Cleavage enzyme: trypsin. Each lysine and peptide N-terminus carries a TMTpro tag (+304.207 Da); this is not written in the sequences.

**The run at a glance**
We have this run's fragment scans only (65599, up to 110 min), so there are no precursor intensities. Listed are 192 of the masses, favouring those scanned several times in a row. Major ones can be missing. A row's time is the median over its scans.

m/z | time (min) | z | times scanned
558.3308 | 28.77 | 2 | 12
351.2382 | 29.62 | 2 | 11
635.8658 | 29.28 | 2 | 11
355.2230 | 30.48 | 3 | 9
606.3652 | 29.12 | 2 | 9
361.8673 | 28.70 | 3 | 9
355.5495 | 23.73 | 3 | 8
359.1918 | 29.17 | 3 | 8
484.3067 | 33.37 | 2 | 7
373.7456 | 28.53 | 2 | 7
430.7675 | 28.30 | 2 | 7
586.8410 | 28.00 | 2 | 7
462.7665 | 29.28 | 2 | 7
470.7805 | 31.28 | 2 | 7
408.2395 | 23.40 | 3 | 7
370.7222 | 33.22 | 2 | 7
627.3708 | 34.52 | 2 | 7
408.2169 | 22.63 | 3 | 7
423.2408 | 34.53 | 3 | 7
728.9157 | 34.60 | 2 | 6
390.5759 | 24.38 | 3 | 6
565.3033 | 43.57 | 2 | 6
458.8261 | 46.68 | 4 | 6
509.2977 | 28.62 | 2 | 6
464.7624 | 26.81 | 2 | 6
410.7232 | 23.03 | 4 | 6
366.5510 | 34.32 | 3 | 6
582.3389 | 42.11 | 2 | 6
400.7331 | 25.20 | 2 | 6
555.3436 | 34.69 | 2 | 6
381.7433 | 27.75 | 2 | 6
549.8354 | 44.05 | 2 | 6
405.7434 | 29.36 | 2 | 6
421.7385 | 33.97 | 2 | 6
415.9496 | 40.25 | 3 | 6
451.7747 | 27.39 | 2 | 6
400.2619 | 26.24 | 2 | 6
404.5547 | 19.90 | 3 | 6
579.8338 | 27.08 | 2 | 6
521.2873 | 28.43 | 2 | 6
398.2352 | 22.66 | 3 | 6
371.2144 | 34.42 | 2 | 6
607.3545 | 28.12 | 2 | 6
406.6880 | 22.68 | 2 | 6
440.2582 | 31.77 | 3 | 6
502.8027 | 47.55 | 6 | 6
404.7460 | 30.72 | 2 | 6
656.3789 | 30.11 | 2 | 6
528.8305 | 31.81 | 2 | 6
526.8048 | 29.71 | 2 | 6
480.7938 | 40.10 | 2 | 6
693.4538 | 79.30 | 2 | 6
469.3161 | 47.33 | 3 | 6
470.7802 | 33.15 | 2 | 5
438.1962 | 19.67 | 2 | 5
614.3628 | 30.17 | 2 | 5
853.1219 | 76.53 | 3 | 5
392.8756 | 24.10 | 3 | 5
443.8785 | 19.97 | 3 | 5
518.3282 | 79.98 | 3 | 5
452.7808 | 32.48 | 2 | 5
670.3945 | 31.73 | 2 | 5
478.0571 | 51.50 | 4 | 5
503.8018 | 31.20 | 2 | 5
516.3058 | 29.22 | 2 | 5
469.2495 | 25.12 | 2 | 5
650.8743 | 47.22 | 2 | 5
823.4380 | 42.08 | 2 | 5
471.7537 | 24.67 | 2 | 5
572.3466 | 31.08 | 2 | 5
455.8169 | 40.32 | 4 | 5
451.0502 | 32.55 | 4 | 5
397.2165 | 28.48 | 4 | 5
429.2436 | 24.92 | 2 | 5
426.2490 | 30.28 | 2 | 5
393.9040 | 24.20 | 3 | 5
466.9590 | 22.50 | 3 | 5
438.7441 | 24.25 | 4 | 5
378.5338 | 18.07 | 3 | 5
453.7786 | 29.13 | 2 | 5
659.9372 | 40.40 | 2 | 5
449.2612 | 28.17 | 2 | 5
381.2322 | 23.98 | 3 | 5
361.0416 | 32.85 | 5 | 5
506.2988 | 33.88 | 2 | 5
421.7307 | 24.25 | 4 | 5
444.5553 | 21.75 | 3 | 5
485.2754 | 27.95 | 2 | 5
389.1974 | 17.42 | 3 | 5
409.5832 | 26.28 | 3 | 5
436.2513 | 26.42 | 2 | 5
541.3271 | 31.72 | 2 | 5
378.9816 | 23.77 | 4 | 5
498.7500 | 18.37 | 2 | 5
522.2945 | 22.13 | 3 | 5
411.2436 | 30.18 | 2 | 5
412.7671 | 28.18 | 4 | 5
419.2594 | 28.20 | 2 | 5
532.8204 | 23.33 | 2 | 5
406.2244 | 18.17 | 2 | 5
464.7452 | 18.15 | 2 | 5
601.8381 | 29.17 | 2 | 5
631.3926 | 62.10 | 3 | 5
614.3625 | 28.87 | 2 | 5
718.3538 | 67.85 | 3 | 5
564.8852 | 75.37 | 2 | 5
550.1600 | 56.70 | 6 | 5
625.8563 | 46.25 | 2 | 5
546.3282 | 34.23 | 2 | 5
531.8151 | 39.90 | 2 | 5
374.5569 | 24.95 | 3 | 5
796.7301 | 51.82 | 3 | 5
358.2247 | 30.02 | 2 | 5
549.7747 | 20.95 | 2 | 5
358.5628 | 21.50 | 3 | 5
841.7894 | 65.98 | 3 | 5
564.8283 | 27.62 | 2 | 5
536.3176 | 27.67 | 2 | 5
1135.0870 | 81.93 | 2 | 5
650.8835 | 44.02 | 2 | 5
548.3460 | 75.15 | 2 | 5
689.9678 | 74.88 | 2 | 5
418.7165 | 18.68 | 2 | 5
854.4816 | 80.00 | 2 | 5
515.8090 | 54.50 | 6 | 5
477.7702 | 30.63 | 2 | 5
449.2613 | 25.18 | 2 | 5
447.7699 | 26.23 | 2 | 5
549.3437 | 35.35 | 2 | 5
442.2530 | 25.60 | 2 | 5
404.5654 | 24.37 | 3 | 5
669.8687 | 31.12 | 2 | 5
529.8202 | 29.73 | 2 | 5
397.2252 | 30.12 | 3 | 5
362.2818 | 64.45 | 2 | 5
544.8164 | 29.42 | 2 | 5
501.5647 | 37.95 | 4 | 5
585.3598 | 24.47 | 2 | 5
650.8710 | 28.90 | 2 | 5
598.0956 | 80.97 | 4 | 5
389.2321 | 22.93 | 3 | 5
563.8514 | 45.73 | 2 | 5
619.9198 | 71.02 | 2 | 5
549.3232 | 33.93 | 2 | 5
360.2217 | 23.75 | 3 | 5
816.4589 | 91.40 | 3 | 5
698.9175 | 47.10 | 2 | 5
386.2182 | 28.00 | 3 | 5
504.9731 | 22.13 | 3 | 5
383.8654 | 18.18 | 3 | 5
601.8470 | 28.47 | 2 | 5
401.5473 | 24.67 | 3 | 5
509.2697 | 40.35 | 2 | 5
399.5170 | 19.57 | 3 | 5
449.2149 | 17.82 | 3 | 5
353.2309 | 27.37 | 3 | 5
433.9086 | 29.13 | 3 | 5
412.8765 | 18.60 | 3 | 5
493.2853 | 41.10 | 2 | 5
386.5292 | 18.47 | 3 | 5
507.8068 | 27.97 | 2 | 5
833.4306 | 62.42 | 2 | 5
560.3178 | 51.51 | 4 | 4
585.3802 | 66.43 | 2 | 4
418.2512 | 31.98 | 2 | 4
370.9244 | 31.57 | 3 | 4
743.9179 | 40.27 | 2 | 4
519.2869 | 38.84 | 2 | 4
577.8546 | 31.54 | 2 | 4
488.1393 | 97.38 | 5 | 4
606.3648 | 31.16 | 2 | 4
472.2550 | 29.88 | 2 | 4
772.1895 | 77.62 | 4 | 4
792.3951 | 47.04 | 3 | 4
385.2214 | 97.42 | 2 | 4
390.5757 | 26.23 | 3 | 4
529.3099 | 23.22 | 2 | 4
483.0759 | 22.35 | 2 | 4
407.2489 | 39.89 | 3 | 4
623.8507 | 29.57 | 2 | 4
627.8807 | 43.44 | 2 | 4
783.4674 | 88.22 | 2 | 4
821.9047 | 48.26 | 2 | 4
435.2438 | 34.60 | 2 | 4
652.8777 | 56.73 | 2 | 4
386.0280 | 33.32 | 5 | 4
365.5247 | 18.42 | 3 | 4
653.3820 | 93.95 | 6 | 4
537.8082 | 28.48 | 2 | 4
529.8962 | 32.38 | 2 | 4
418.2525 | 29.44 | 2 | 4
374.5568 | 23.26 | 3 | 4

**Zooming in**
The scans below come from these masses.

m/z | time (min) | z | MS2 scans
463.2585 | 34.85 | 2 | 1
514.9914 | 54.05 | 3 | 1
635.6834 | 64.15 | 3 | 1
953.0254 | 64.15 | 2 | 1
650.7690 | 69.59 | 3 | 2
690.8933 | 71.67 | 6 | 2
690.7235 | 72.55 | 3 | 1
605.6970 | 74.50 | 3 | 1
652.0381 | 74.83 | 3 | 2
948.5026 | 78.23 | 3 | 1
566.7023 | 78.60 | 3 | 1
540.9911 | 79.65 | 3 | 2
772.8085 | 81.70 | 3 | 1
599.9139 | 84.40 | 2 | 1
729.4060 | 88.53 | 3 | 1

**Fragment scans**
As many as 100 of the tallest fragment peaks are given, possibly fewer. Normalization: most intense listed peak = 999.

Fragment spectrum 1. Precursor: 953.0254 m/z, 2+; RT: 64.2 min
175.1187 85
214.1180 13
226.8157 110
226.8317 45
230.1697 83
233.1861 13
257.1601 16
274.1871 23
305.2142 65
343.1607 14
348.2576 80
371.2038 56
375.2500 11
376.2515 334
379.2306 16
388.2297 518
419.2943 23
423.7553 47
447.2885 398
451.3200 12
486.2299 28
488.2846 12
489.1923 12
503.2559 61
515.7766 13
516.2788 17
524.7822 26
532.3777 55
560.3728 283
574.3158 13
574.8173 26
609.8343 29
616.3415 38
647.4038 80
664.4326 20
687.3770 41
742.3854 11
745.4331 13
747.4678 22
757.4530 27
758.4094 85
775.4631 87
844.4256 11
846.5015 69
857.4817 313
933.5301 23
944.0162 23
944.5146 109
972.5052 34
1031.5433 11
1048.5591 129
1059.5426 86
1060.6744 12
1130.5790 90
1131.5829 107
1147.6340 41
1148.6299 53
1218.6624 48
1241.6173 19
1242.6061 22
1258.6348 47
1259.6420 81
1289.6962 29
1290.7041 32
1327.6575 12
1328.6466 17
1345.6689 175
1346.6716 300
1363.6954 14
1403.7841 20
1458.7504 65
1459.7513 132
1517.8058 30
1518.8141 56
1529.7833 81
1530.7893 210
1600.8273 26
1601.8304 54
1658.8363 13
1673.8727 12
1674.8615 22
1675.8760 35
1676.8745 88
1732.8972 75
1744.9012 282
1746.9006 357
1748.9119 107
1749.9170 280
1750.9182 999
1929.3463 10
Assigned peaks: 388.2297 y(3), 447.2885 b(2), 376.2515 b(1), 857.4817 y(8), 560.3728 b(3), 1345.6689 y(13), 1048.5591 b(8), 944.5146 parent-NH3 2+, 1131.5829 y(11) isotope, 1130.5790 y(11), 775.4631 b(5), 1059.5426 y(10), 175.1187 y(1), 758.4094 y(7), 1529.7833 y(15), 647.4038 b(4), 348.2576 a(1), 846.5015 b(6), 1458.7504 y(14), 305.2142 whole tag, 503.2559 y(4), 371.2038 y(3)-NH3, 532.3777 a(3), 1148.6299 b(9) isotope, 1218.6624 b(10), 1258.6348 y(12), 1147.6340 b(9), 687.3770 y(6), 616.3415 y(5), 972.5052 y(9), 1290.7041 b(11) isotope, 1517.8058 b(13), 1289.6962 b(11), 486.2299 y(4)-NH3, 757.4530 b(5)-H2O, 933.5301 b(7), 274.1871 y(2), 944.0162 parent-H2O 2+, 419.2943 a(2), 747.4678 a(5), 1241.6173 y(12)-NH3, 1328.6466 y(13)-NH3, 257.1601 y(2)-NH3, 343.1607 int(LDN), 214.1180 int(NV), 1327.6575 y(13)-H2O
Leading candidate: AAISQASDVAALDNVR (99%)

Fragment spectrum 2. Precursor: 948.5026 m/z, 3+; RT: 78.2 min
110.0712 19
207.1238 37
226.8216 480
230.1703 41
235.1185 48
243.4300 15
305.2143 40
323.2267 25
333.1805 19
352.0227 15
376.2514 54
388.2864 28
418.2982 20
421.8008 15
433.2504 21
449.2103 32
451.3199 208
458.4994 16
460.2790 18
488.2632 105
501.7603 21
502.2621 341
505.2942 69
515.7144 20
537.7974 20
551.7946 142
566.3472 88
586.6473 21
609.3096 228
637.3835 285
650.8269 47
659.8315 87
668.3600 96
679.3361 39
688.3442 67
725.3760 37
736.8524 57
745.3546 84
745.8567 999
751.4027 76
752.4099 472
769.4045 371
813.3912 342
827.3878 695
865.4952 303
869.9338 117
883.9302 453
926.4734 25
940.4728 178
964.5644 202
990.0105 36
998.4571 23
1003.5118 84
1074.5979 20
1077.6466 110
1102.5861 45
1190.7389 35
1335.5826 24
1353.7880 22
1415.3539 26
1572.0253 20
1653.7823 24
Assigned peaks: 745.8567 b(11) 2+, 827.3878 b(12) 2+, 752.4099 y(4), 883.9302 b(13) 2+, 769.4045 b(4), 502.2621 b(6) 2+, 865.4952 y(5), 637.3835 y(3), 609.3096 b(8) 2+, 451.3199 y(1), 964.5644 y(6), 940.4728 b(14) 2+, 551.7946 b(7) 2+, 1077.6466 y(7), 668.3600 b(3), 566.3472 y(2), 659.8315 b(9) 2+, 1003.5118 b(6), 505.2942 b(2), 688.3442 b(10) 2+, 736.8524 b(11)-H2O 2+, 376.2514 b(1), 235.1185 int(PH), 650.8269 b(9)-H2O 2+, 1102.5861 b(7), 305.2143 whole tag, 679.3361 b(10)-H2O 2+, 207.1238 int(PH-CO), 990.0105 b(15) 2+, 1190.7389 y(8), 1653.7823 b(12), 1353.7880 y(9), 433.2504 y(5) 2+, 110.0712 H immonium
Leading candidate: AEYTPHVDTGDYIIVLN(+0.98)ADK (99%)

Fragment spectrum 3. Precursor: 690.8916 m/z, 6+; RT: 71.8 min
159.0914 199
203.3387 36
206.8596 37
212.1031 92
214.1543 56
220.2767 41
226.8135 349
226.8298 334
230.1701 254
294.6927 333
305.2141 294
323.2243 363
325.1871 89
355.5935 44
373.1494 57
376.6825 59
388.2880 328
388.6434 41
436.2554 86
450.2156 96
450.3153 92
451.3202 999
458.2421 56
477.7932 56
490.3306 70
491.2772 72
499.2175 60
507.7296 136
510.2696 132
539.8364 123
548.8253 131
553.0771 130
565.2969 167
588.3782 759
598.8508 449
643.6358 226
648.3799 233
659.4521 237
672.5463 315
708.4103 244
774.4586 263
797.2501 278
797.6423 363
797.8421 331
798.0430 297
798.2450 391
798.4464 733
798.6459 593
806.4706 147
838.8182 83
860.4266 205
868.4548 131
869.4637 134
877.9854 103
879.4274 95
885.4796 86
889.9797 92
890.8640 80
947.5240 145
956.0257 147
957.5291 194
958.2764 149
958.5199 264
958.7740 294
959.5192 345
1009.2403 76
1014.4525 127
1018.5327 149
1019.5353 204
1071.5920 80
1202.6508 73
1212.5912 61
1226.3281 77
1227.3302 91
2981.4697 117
Assigned peaks: nothing assigned
Leading candidate: no confident match

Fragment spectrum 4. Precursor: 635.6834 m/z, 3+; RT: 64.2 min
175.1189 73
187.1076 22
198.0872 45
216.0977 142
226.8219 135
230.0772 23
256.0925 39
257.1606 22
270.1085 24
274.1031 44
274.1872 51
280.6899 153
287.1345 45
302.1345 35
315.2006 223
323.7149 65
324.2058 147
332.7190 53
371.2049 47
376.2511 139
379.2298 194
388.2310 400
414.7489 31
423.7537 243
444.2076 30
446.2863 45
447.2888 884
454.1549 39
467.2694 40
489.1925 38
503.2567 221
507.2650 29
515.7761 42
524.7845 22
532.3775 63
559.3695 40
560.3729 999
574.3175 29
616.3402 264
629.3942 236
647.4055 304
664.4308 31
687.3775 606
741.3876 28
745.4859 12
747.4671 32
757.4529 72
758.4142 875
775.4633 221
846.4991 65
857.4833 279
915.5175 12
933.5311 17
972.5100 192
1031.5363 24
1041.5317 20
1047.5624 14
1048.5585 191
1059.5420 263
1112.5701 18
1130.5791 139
The same neutral mass as scan 1, in a different charge state and at about the same time. Shared peaks include scan 1's y(4), y(5), y(6), y(7), y(8), y(9), y(10) and y(11).
Assigned peaks: 560.3729 b(3), 447.2888 b(2), 758.4142 y(7), 687.3775 y(6), 388.2310 y(3), 647.4055 b(4), 857.4833 y(8), 616.3402 y(5), 1059.5420 y(10), 629.3942 b(4)-H2O, 503.2567 y(4), 775.4633 b(5), 972.5100 y(9), 1048.5585 b(8), 216.0977 int(SQ), 376.2511 b(1), 1130.5791 y(11), 175.1189 y(1), 757.4529 b(5)-H2O, 846.4991 b(6), 532.3775 a(3), 274.1872 y(2), 371.2049 y(3)-NH3, 287.1345 int(SQA), 198.0872 int(SQ-H2O), 274.1031 int(ASD), 256.0925 int(ASD-H2O), 302.1345 int(SDV), 747.4671 a(5), 741.3876 y(7)-NH3, 1031.5363 b(8)-NH3, 230.0772 int(DN), 257.1606 y(2)-NH3, 1041.5317 y(10)-H2O, 1112.5701 y(11)-H2O, 933.5311 b(7), 915.5175 b(7)-H2O
Leading candidate: AAISQASDVAALDNVR (99%)

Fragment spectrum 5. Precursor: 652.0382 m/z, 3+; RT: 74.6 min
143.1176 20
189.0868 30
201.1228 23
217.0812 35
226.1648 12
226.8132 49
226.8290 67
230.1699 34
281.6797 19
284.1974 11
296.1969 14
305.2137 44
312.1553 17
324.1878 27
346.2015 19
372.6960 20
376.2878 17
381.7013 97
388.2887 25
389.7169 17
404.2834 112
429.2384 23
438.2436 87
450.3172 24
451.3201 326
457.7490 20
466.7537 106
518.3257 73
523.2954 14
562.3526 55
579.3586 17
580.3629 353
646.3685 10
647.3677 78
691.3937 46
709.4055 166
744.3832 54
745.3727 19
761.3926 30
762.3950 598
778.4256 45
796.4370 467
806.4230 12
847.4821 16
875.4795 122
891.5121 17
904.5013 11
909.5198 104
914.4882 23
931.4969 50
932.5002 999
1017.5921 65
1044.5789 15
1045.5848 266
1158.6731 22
Assigned peaks: 932.5002 b(6), 762.3950 b(4), 796.4370 y(4), 580.3629 y(2), 451.3201 y(1), 1045.5848 b(7), 709.4055 y(3), 875.4795 b(5), 404.2834 b(1), 909.5198 y(5), 647.3677 b(3), 518.3257 b(2), 1017.5921 a(7), 562.3526 y(2)-H2O, 744.3832 b(4)-H2O, 691.3937 y(3)-H2O, 778.4256 y(4)-H2O, 305.2137 whole tag, 217.0812 int(SE), 189.0868 int(SE-CO), 201.1228 int(LS), 914.4882 b(6)-H2O, 1158.6731 b(8), 281.6797 y(2)-H2O 2+, 346.2015 y(3)-H2O 2+, 745.3727 b(4)-NH3, 376.2878 a(1), 891.5121 y(5)-H2O, 389.7169 y(4)-H2O 2+, 847.4821 a(5), 226.1648 y(1) 2+, 904.5013 a(6), 284.1974 int(LGL), 646.3685 parent-NH3 3+
Leading candidate: VNEDLGLLSEEK (99%)

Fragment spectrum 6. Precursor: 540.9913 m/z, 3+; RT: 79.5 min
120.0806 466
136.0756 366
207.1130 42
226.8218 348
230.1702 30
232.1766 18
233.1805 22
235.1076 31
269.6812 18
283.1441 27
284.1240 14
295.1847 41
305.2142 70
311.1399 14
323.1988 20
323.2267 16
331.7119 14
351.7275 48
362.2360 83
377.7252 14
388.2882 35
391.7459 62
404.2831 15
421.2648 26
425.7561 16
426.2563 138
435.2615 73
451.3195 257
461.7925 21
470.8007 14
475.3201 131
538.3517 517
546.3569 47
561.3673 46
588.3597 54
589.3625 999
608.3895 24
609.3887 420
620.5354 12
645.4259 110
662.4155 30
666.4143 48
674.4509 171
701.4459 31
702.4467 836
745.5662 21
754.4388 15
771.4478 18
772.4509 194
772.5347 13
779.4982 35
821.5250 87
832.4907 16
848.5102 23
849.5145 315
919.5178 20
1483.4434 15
Assigned peaks: 589.3625 b(3), 702.4467 b(4), 538.3517 y(2), 120.0806 F immonium, 609.3887 y(3), 136.0756 Y immonium, 849.5145 b(5), 451.3195 y(1), 772.4509 y(4), 674.4509 a(4), 475.3201 b(2), 821.5250 a(5), 362.2360 b(1), 305.2142 whole tag, 561.3673 a(3), 207.1130 int(YA-CO), 235.1076 int(YA), 283.1441 int(FY-CO), 919.5178 y(5), 269.6812 y(2) 2+, 832.4907 b(5)-NH3, 754.4388 y(4)-H2O, 377.7252 y(4)-H2O 2+, 311.1399 int(FY)
Leading candidate: GLNLFYASK (99%)

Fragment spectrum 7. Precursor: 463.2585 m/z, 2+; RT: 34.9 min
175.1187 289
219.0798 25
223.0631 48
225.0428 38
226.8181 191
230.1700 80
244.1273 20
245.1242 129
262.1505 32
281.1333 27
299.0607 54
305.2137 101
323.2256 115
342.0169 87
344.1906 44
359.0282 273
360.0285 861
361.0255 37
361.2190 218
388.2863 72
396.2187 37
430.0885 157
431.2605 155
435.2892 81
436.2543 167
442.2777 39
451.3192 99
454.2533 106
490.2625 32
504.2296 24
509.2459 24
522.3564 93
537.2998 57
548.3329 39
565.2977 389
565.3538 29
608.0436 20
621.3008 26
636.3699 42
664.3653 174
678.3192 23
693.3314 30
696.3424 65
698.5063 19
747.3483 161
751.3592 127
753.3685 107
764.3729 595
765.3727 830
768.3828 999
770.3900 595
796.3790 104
Assigned peaks: nothing assigned
Leading candidate: unassigned

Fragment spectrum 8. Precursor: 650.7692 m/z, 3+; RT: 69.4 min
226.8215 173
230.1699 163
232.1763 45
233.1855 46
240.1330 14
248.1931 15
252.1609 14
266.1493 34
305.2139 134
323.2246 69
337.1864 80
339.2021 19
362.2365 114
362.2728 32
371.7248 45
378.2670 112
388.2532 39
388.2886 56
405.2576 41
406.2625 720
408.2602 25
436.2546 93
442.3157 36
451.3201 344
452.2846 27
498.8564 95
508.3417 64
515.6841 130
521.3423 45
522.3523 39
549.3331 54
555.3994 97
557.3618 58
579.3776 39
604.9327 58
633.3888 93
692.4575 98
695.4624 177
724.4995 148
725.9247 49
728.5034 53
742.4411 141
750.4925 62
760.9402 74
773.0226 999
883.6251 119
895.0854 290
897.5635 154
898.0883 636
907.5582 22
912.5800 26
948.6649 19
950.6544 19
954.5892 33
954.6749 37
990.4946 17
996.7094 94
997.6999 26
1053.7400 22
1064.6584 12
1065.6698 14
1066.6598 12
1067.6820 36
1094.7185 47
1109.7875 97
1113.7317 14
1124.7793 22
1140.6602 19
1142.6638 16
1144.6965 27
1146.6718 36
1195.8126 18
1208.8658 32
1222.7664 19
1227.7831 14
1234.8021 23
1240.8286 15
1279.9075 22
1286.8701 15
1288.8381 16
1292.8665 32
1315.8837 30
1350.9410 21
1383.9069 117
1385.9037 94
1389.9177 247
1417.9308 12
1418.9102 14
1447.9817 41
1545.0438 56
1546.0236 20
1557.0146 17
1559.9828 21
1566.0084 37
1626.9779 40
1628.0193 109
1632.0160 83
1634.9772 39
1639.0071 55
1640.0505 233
Assigned peaks: 773.0226 y(9) 2+, 406.2625 b(1), 451.3201 y(1), 724.4995 y(8) 2+, 742.4411 b(5), 305.2139 whole tag, 515.6841 y(9) 3+, 883.6251 y(2), 378.2670 a(1), 555.3994 y(4) 2+, 1109.7875 y(4), 498.8564 y(3) 2+, 996.7094 y(3), 436.2546 int(PPAAV), 337.1864 int(PPAA), 750.4925 b(9) 2+, 604.9327 y(5) 2+, 1545.0438 y(9), 1447.9817 y(8), 442.3157 y(2) 2+, 1067.6820 b(8), 266.1493 int(PPA), 954.5892 b(7), 1208.8658 y(5), 452.2846 int(PAAVL), 1279.9075 y(6), 1350.9410 y(7), 339.2021 int(PAAV), 240.1330 int(PAA)
Leading candidate: TPPAAVLLKK (99%)

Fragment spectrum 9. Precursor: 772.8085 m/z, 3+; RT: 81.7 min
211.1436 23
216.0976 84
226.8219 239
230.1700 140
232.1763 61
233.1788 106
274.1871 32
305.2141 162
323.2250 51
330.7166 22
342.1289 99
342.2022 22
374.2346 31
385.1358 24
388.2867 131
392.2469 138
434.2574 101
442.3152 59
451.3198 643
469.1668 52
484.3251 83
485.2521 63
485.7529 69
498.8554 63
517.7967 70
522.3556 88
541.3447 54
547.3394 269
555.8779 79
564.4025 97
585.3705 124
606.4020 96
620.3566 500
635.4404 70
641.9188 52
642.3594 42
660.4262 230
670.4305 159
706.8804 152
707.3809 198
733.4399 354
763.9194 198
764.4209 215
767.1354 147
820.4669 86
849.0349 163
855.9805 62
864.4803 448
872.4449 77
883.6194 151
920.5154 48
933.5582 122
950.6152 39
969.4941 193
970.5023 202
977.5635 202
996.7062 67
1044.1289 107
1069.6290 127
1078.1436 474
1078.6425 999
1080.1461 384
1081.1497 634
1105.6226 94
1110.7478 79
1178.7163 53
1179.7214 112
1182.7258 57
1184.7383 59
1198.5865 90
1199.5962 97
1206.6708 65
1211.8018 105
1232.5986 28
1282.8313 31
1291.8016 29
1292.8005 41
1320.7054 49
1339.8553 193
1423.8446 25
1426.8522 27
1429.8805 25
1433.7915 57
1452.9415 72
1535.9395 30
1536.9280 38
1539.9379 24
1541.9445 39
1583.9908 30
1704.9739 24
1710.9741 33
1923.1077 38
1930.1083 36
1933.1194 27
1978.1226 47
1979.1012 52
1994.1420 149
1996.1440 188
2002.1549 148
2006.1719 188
Assigned peaks: 451.3198 y(1), 620.3566 b(3), 864.4803 b(5), 733.4399 b(4), 977.5635 b(6), 1339.8553 y(7), 849.0349 y(10) 2+, 305.2141 whole tag, 670.4305 y(7) 2+, 883.6194 y(2), 767.1354 parent-NH3 3+, 392.2469 b(1), 933.5582 b(12) 2+, 1211.8018 y(5), 606.4020 y(5) 2+, 1105.6226 b(8), 1110.7478 y(4), 555.8779 y(4) 2+, 1452.9415 y(8), 996.7062 y(3), 1206.6708 b(9), 498.8554 y(3) 2+, 442.3152 y(2) 2+, 1433.7915 b(11), 641.9188 y(6) 2+, 1320.7054 b(10), 1282.8313 y(6), 1583.9908 y(9), 342.2022 int(LDL)
Leading candidate: SLDLMLGATNLKK (99%)

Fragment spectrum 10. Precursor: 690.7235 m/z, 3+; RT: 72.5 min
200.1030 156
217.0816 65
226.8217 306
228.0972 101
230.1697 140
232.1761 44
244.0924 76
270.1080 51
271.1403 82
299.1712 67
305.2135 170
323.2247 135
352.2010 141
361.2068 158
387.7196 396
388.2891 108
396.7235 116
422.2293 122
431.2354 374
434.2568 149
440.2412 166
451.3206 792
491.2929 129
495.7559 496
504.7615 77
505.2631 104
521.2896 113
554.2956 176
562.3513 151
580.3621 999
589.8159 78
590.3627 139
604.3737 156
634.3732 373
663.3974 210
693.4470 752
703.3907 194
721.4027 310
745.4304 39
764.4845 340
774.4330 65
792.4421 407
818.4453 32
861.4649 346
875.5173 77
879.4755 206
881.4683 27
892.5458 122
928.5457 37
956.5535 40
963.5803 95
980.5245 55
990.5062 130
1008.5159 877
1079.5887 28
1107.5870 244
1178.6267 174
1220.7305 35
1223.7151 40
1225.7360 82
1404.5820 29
Assigned peaks: 580.3621 y(2), 1008.5159 b(7), 451.3206 y(1), 693.4470 y(3), 792.4421 b(5), 634.3732 b(3), 861.4649 b(6)-H2O, 764.4845 y(4), 721.4027 b(4), 1107.5870 b(8), 879.4755 b(6), 703.3907 b(4)-H2O, 1178.6267 b(9), 305.2135 whole tag, 200.1030 int(AQ), 562.3513 y(2)-H2O, 434.2568 b(1), 990.5062 b(7)-H2O, 892.5458 y(5), 521.2896 b(2), 963.5803 y(6), 271.1403 int(AQA), 875.5173 y(5)-NH3, 299.1712 int(VAQ), 217.0816 int(SE), 774.4330 b(5)-H2O, 980.5245 a(7), 1079.5887 a(8)
Leading candidate: ESLSASEVAQAIEK (99%)

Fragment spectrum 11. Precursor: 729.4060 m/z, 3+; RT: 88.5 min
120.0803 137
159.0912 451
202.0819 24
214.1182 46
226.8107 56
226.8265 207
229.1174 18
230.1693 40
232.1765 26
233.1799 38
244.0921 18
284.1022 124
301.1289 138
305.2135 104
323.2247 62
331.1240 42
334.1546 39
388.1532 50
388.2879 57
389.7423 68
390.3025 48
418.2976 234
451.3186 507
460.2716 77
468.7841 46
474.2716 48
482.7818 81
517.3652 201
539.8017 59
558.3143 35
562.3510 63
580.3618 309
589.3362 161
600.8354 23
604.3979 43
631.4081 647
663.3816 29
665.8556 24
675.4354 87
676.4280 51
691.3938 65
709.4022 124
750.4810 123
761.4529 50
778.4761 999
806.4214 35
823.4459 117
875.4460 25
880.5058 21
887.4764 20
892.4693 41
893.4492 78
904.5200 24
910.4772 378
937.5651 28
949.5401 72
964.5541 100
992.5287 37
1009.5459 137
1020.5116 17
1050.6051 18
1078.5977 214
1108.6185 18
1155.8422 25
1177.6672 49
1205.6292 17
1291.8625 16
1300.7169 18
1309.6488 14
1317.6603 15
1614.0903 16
Assigned peaks: 778.4761 b(4), 631.4081 b(3), 451.3186 y(1), 159.0912 W immonium, 910.4772 y(5), 580.3618 y(2), 418.2976 b(1), 1078.5977 b(6), 517.3652 b(2), 301.1289 int(WN), 120.0803 F immonium, 1009.5459 y(6), 709.4022 y(3), 750.4810 a(4), 823.4459 y(4), 305.2135 whole tag, 964.5541 b(5), 893.4492 y(5)-NH3, 691.3938 y(3)-H2O, 562.3510 y(2)-H2O, 761.4529 b(4)-NH3, 1177.6672 b(7), 390.3025 a(1), 214.1182 int(VN), 331.1240 int(SNE), 892.4693 y(5)-H2O, 334.1546 int(FW), 806.4214 y(4)-NH3, 202.0819 int(SN), 1050.6051 a(6), 1108.6185 y(7), 244.0921 int(NE), 1205.6292 y(8)-NH3
Leading candidate: IVNFWNVVSNEEK (99%)

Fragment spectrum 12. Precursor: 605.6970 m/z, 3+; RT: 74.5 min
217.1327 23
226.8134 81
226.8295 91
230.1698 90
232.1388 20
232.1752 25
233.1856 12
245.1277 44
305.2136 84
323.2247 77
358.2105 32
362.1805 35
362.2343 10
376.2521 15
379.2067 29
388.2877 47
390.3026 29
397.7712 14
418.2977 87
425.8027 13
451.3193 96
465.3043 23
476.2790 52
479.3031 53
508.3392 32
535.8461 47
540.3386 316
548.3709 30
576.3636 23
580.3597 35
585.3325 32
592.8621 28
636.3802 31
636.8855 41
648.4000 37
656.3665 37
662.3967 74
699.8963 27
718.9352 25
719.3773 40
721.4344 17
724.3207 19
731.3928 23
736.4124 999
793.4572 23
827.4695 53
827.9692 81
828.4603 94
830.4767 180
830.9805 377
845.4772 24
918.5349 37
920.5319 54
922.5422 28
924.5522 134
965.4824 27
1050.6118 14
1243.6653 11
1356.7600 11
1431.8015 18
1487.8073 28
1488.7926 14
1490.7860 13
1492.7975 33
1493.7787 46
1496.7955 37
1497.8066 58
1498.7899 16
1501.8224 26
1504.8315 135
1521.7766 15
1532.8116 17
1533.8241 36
Assigned peaks: 736.4124 y(6), 540.3386 b(5) 2+, 418.2977 b(1), 305.2136 whole tag, 662.3967 b(7) 2+, 362.1805 y(3)-NH3, 358.2105 int(PFI), 379.2067 y(3), 390.3026 a(1), 965.4824 y(9), 718.9352 b(8) 2+, 232.1388 y(2), 425.8027 b(2) 2+
Leading candidate: LKGGDPFIFGR (99%)

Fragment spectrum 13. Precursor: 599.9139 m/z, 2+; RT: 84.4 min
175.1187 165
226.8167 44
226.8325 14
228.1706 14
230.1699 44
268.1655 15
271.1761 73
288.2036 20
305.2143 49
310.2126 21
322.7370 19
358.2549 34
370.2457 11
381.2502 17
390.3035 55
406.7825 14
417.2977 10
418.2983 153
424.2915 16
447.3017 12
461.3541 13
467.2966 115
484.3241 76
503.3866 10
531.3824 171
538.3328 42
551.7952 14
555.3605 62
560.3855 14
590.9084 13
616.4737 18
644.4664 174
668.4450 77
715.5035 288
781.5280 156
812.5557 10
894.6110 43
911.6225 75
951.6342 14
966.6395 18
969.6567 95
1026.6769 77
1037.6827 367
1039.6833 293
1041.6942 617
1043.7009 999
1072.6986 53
Assigned peaks: 715.5035 b(4), 644.4664 b(3), 531.3824 b(2), 175.1187 y(1), 781.5280 y(7), 418.2983 b(1), 467.2966 y(4)-NH3, 668.4450 y(6), 484.3241 y(4), 911.6225 b(6), 271.1761 y(2)-NH3, 555.3605 y(5), 390.3035 a(1), 305.2143 whole tag, 538.3328 y(5)-NH3, 310.2126 int(PVL), 288.2036 y(2), 616.4737 a(3), 381.2502 int(IAPV), 268.1655 int(APV), 590.9084 parent-H2O 2+, 370.2457 y(3)-NH3, 503.3866 a(2), 812.5557 b(5)
Leading candidate: LLIAPVLR (99%)

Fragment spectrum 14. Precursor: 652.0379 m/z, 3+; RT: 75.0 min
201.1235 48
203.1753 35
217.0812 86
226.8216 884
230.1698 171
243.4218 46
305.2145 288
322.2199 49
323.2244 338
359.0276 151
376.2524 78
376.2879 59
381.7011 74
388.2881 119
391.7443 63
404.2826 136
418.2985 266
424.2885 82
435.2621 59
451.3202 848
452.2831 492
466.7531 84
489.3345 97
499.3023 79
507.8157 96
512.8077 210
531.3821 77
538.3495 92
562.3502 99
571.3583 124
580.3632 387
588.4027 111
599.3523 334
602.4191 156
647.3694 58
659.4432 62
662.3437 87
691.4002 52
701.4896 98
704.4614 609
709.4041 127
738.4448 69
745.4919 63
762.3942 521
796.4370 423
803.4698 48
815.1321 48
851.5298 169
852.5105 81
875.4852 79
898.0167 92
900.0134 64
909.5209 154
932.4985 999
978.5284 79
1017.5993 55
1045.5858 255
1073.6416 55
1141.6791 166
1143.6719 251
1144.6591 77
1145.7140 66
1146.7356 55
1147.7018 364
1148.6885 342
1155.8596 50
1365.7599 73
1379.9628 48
Same precursor as scan 5 and at about the same time. Shared peaks include that scan's b(5), b(6), b(7), y(1), y(2), y(3), y(4) and y(5).
Assigned peaks: 932.4985 b(6), 451.3202 y(1), 762.3942 b(4), 796.4370 y(4), 580.3632 y(2), 305.2145 whole tag, 1045.5858 b(7), 909.5209 y(5), 404.2826 b(1), 709.4041 y(3), 562.3502 y(2)-H2O, 875.4852 b(5), 376.2879 a(1), 647.3694 b(3), 691.4002 y(3)-H2O
Leading candidate: VNEDLGLLSEEK (99%)

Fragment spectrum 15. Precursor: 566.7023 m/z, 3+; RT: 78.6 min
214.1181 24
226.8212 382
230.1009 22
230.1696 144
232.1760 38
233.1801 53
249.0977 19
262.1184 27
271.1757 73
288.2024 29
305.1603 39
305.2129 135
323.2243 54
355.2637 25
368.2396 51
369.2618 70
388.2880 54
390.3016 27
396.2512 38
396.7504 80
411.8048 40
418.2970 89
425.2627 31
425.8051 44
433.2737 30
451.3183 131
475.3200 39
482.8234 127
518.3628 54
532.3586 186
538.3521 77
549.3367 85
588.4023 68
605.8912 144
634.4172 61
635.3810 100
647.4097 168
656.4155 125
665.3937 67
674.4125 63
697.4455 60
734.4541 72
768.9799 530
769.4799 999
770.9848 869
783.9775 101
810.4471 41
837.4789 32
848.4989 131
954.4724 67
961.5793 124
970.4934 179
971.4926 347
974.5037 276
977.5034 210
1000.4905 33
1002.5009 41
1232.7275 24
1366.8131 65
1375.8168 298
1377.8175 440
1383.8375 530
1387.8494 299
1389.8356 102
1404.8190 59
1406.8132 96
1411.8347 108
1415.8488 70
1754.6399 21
Assigned peaks: 532.3586 b(4) 2+, 647.4097 b(6)-H2O 2+, 605.8912 b(5) 2+, 305.2129 whole tag, 848.4989 y(7), 482.8234 b(3) 2+, 656.4155 b(6) 2+, 961.5793 y(8), 635.3810 y(5), 271.1757 y(2)-NH3, 734.4541 y(6), 369.2618 b(1) 2+, 697.4455 b(7)-NH3 2+, 425.8051 b(2) 2+, 288.2024 y(2)
Leading candidate: KINVFTVLR (99%)

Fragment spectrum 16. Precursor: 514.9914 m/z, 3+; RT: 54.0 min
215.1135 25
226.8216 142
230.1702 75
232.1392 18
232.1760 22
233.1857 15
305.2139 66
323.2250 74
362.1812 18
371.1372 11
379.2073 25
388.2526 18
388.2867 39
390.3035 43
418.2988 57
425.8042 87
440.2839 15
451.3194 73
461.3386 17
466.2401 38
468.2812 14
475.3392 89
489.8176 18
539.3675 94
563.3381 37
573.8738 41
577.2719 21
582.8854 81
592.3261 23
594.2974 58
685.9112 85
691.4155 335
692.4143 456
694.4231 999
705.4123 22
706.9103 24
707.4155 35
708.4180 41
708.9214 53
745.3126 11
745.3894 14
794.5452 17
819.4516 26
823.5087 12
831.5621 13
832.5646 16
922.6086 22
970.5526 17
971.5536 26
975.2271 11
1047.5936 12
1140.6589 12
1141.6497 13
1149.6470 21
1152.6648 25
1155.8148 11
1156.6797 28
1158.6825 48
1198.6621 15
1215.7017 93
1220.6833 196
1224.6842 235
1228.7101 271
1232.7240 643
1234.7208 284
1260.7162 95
Assigned peaks: 539.3675 b(4) 2+, 475.3392 b(3) 2+, 425.8042 b(2) 2+, 582.8854 b(5) 2+, 305.2139 whole tag, 594.2974 y(5), 418.2988 b(1), 390.3035 a(1), 573.8738 b(5)-H2O 2+, 466.2401 y(4), 563.3381 y(7) 2+, 379.2073 y(3), 215.1135 y(2)-NH3, 577.2719 y(5)-NH3, 232.1392 y(2), 362.1812 y(3)-NH3
Leading candidate: IKVQSFGR (90%)

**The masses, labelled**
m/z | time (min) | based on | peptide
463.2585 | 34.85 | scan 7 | unknown
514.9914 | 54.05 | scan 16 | IKVQSFGR
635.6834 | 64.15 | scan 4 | AAISQASDVAALDNVR
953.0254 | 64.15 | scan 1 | AAISQASDVAALDNVR
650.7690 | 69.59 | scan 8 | TPPAAVLLKK
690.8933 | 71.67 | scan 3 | unknown
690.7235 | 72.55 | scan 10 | ESLSASEVAQAIEK
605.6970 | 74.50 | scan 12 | LKGGDPFIFGR
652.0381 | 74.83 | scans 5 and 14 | VNEDLGLLSEEK
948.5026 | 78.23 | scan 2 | AEYTPHVDTGDYIIVLN(+0.98)ADK
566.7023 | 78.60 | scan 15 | KINVFTVLR
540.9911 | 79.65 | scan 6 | GLNLFYASK
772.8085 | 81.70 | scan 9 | SLDLMLGATNLKK
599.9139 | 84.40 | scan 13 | LLIAPVLR
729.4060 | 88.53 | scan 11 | IVNFWNVVSNEEK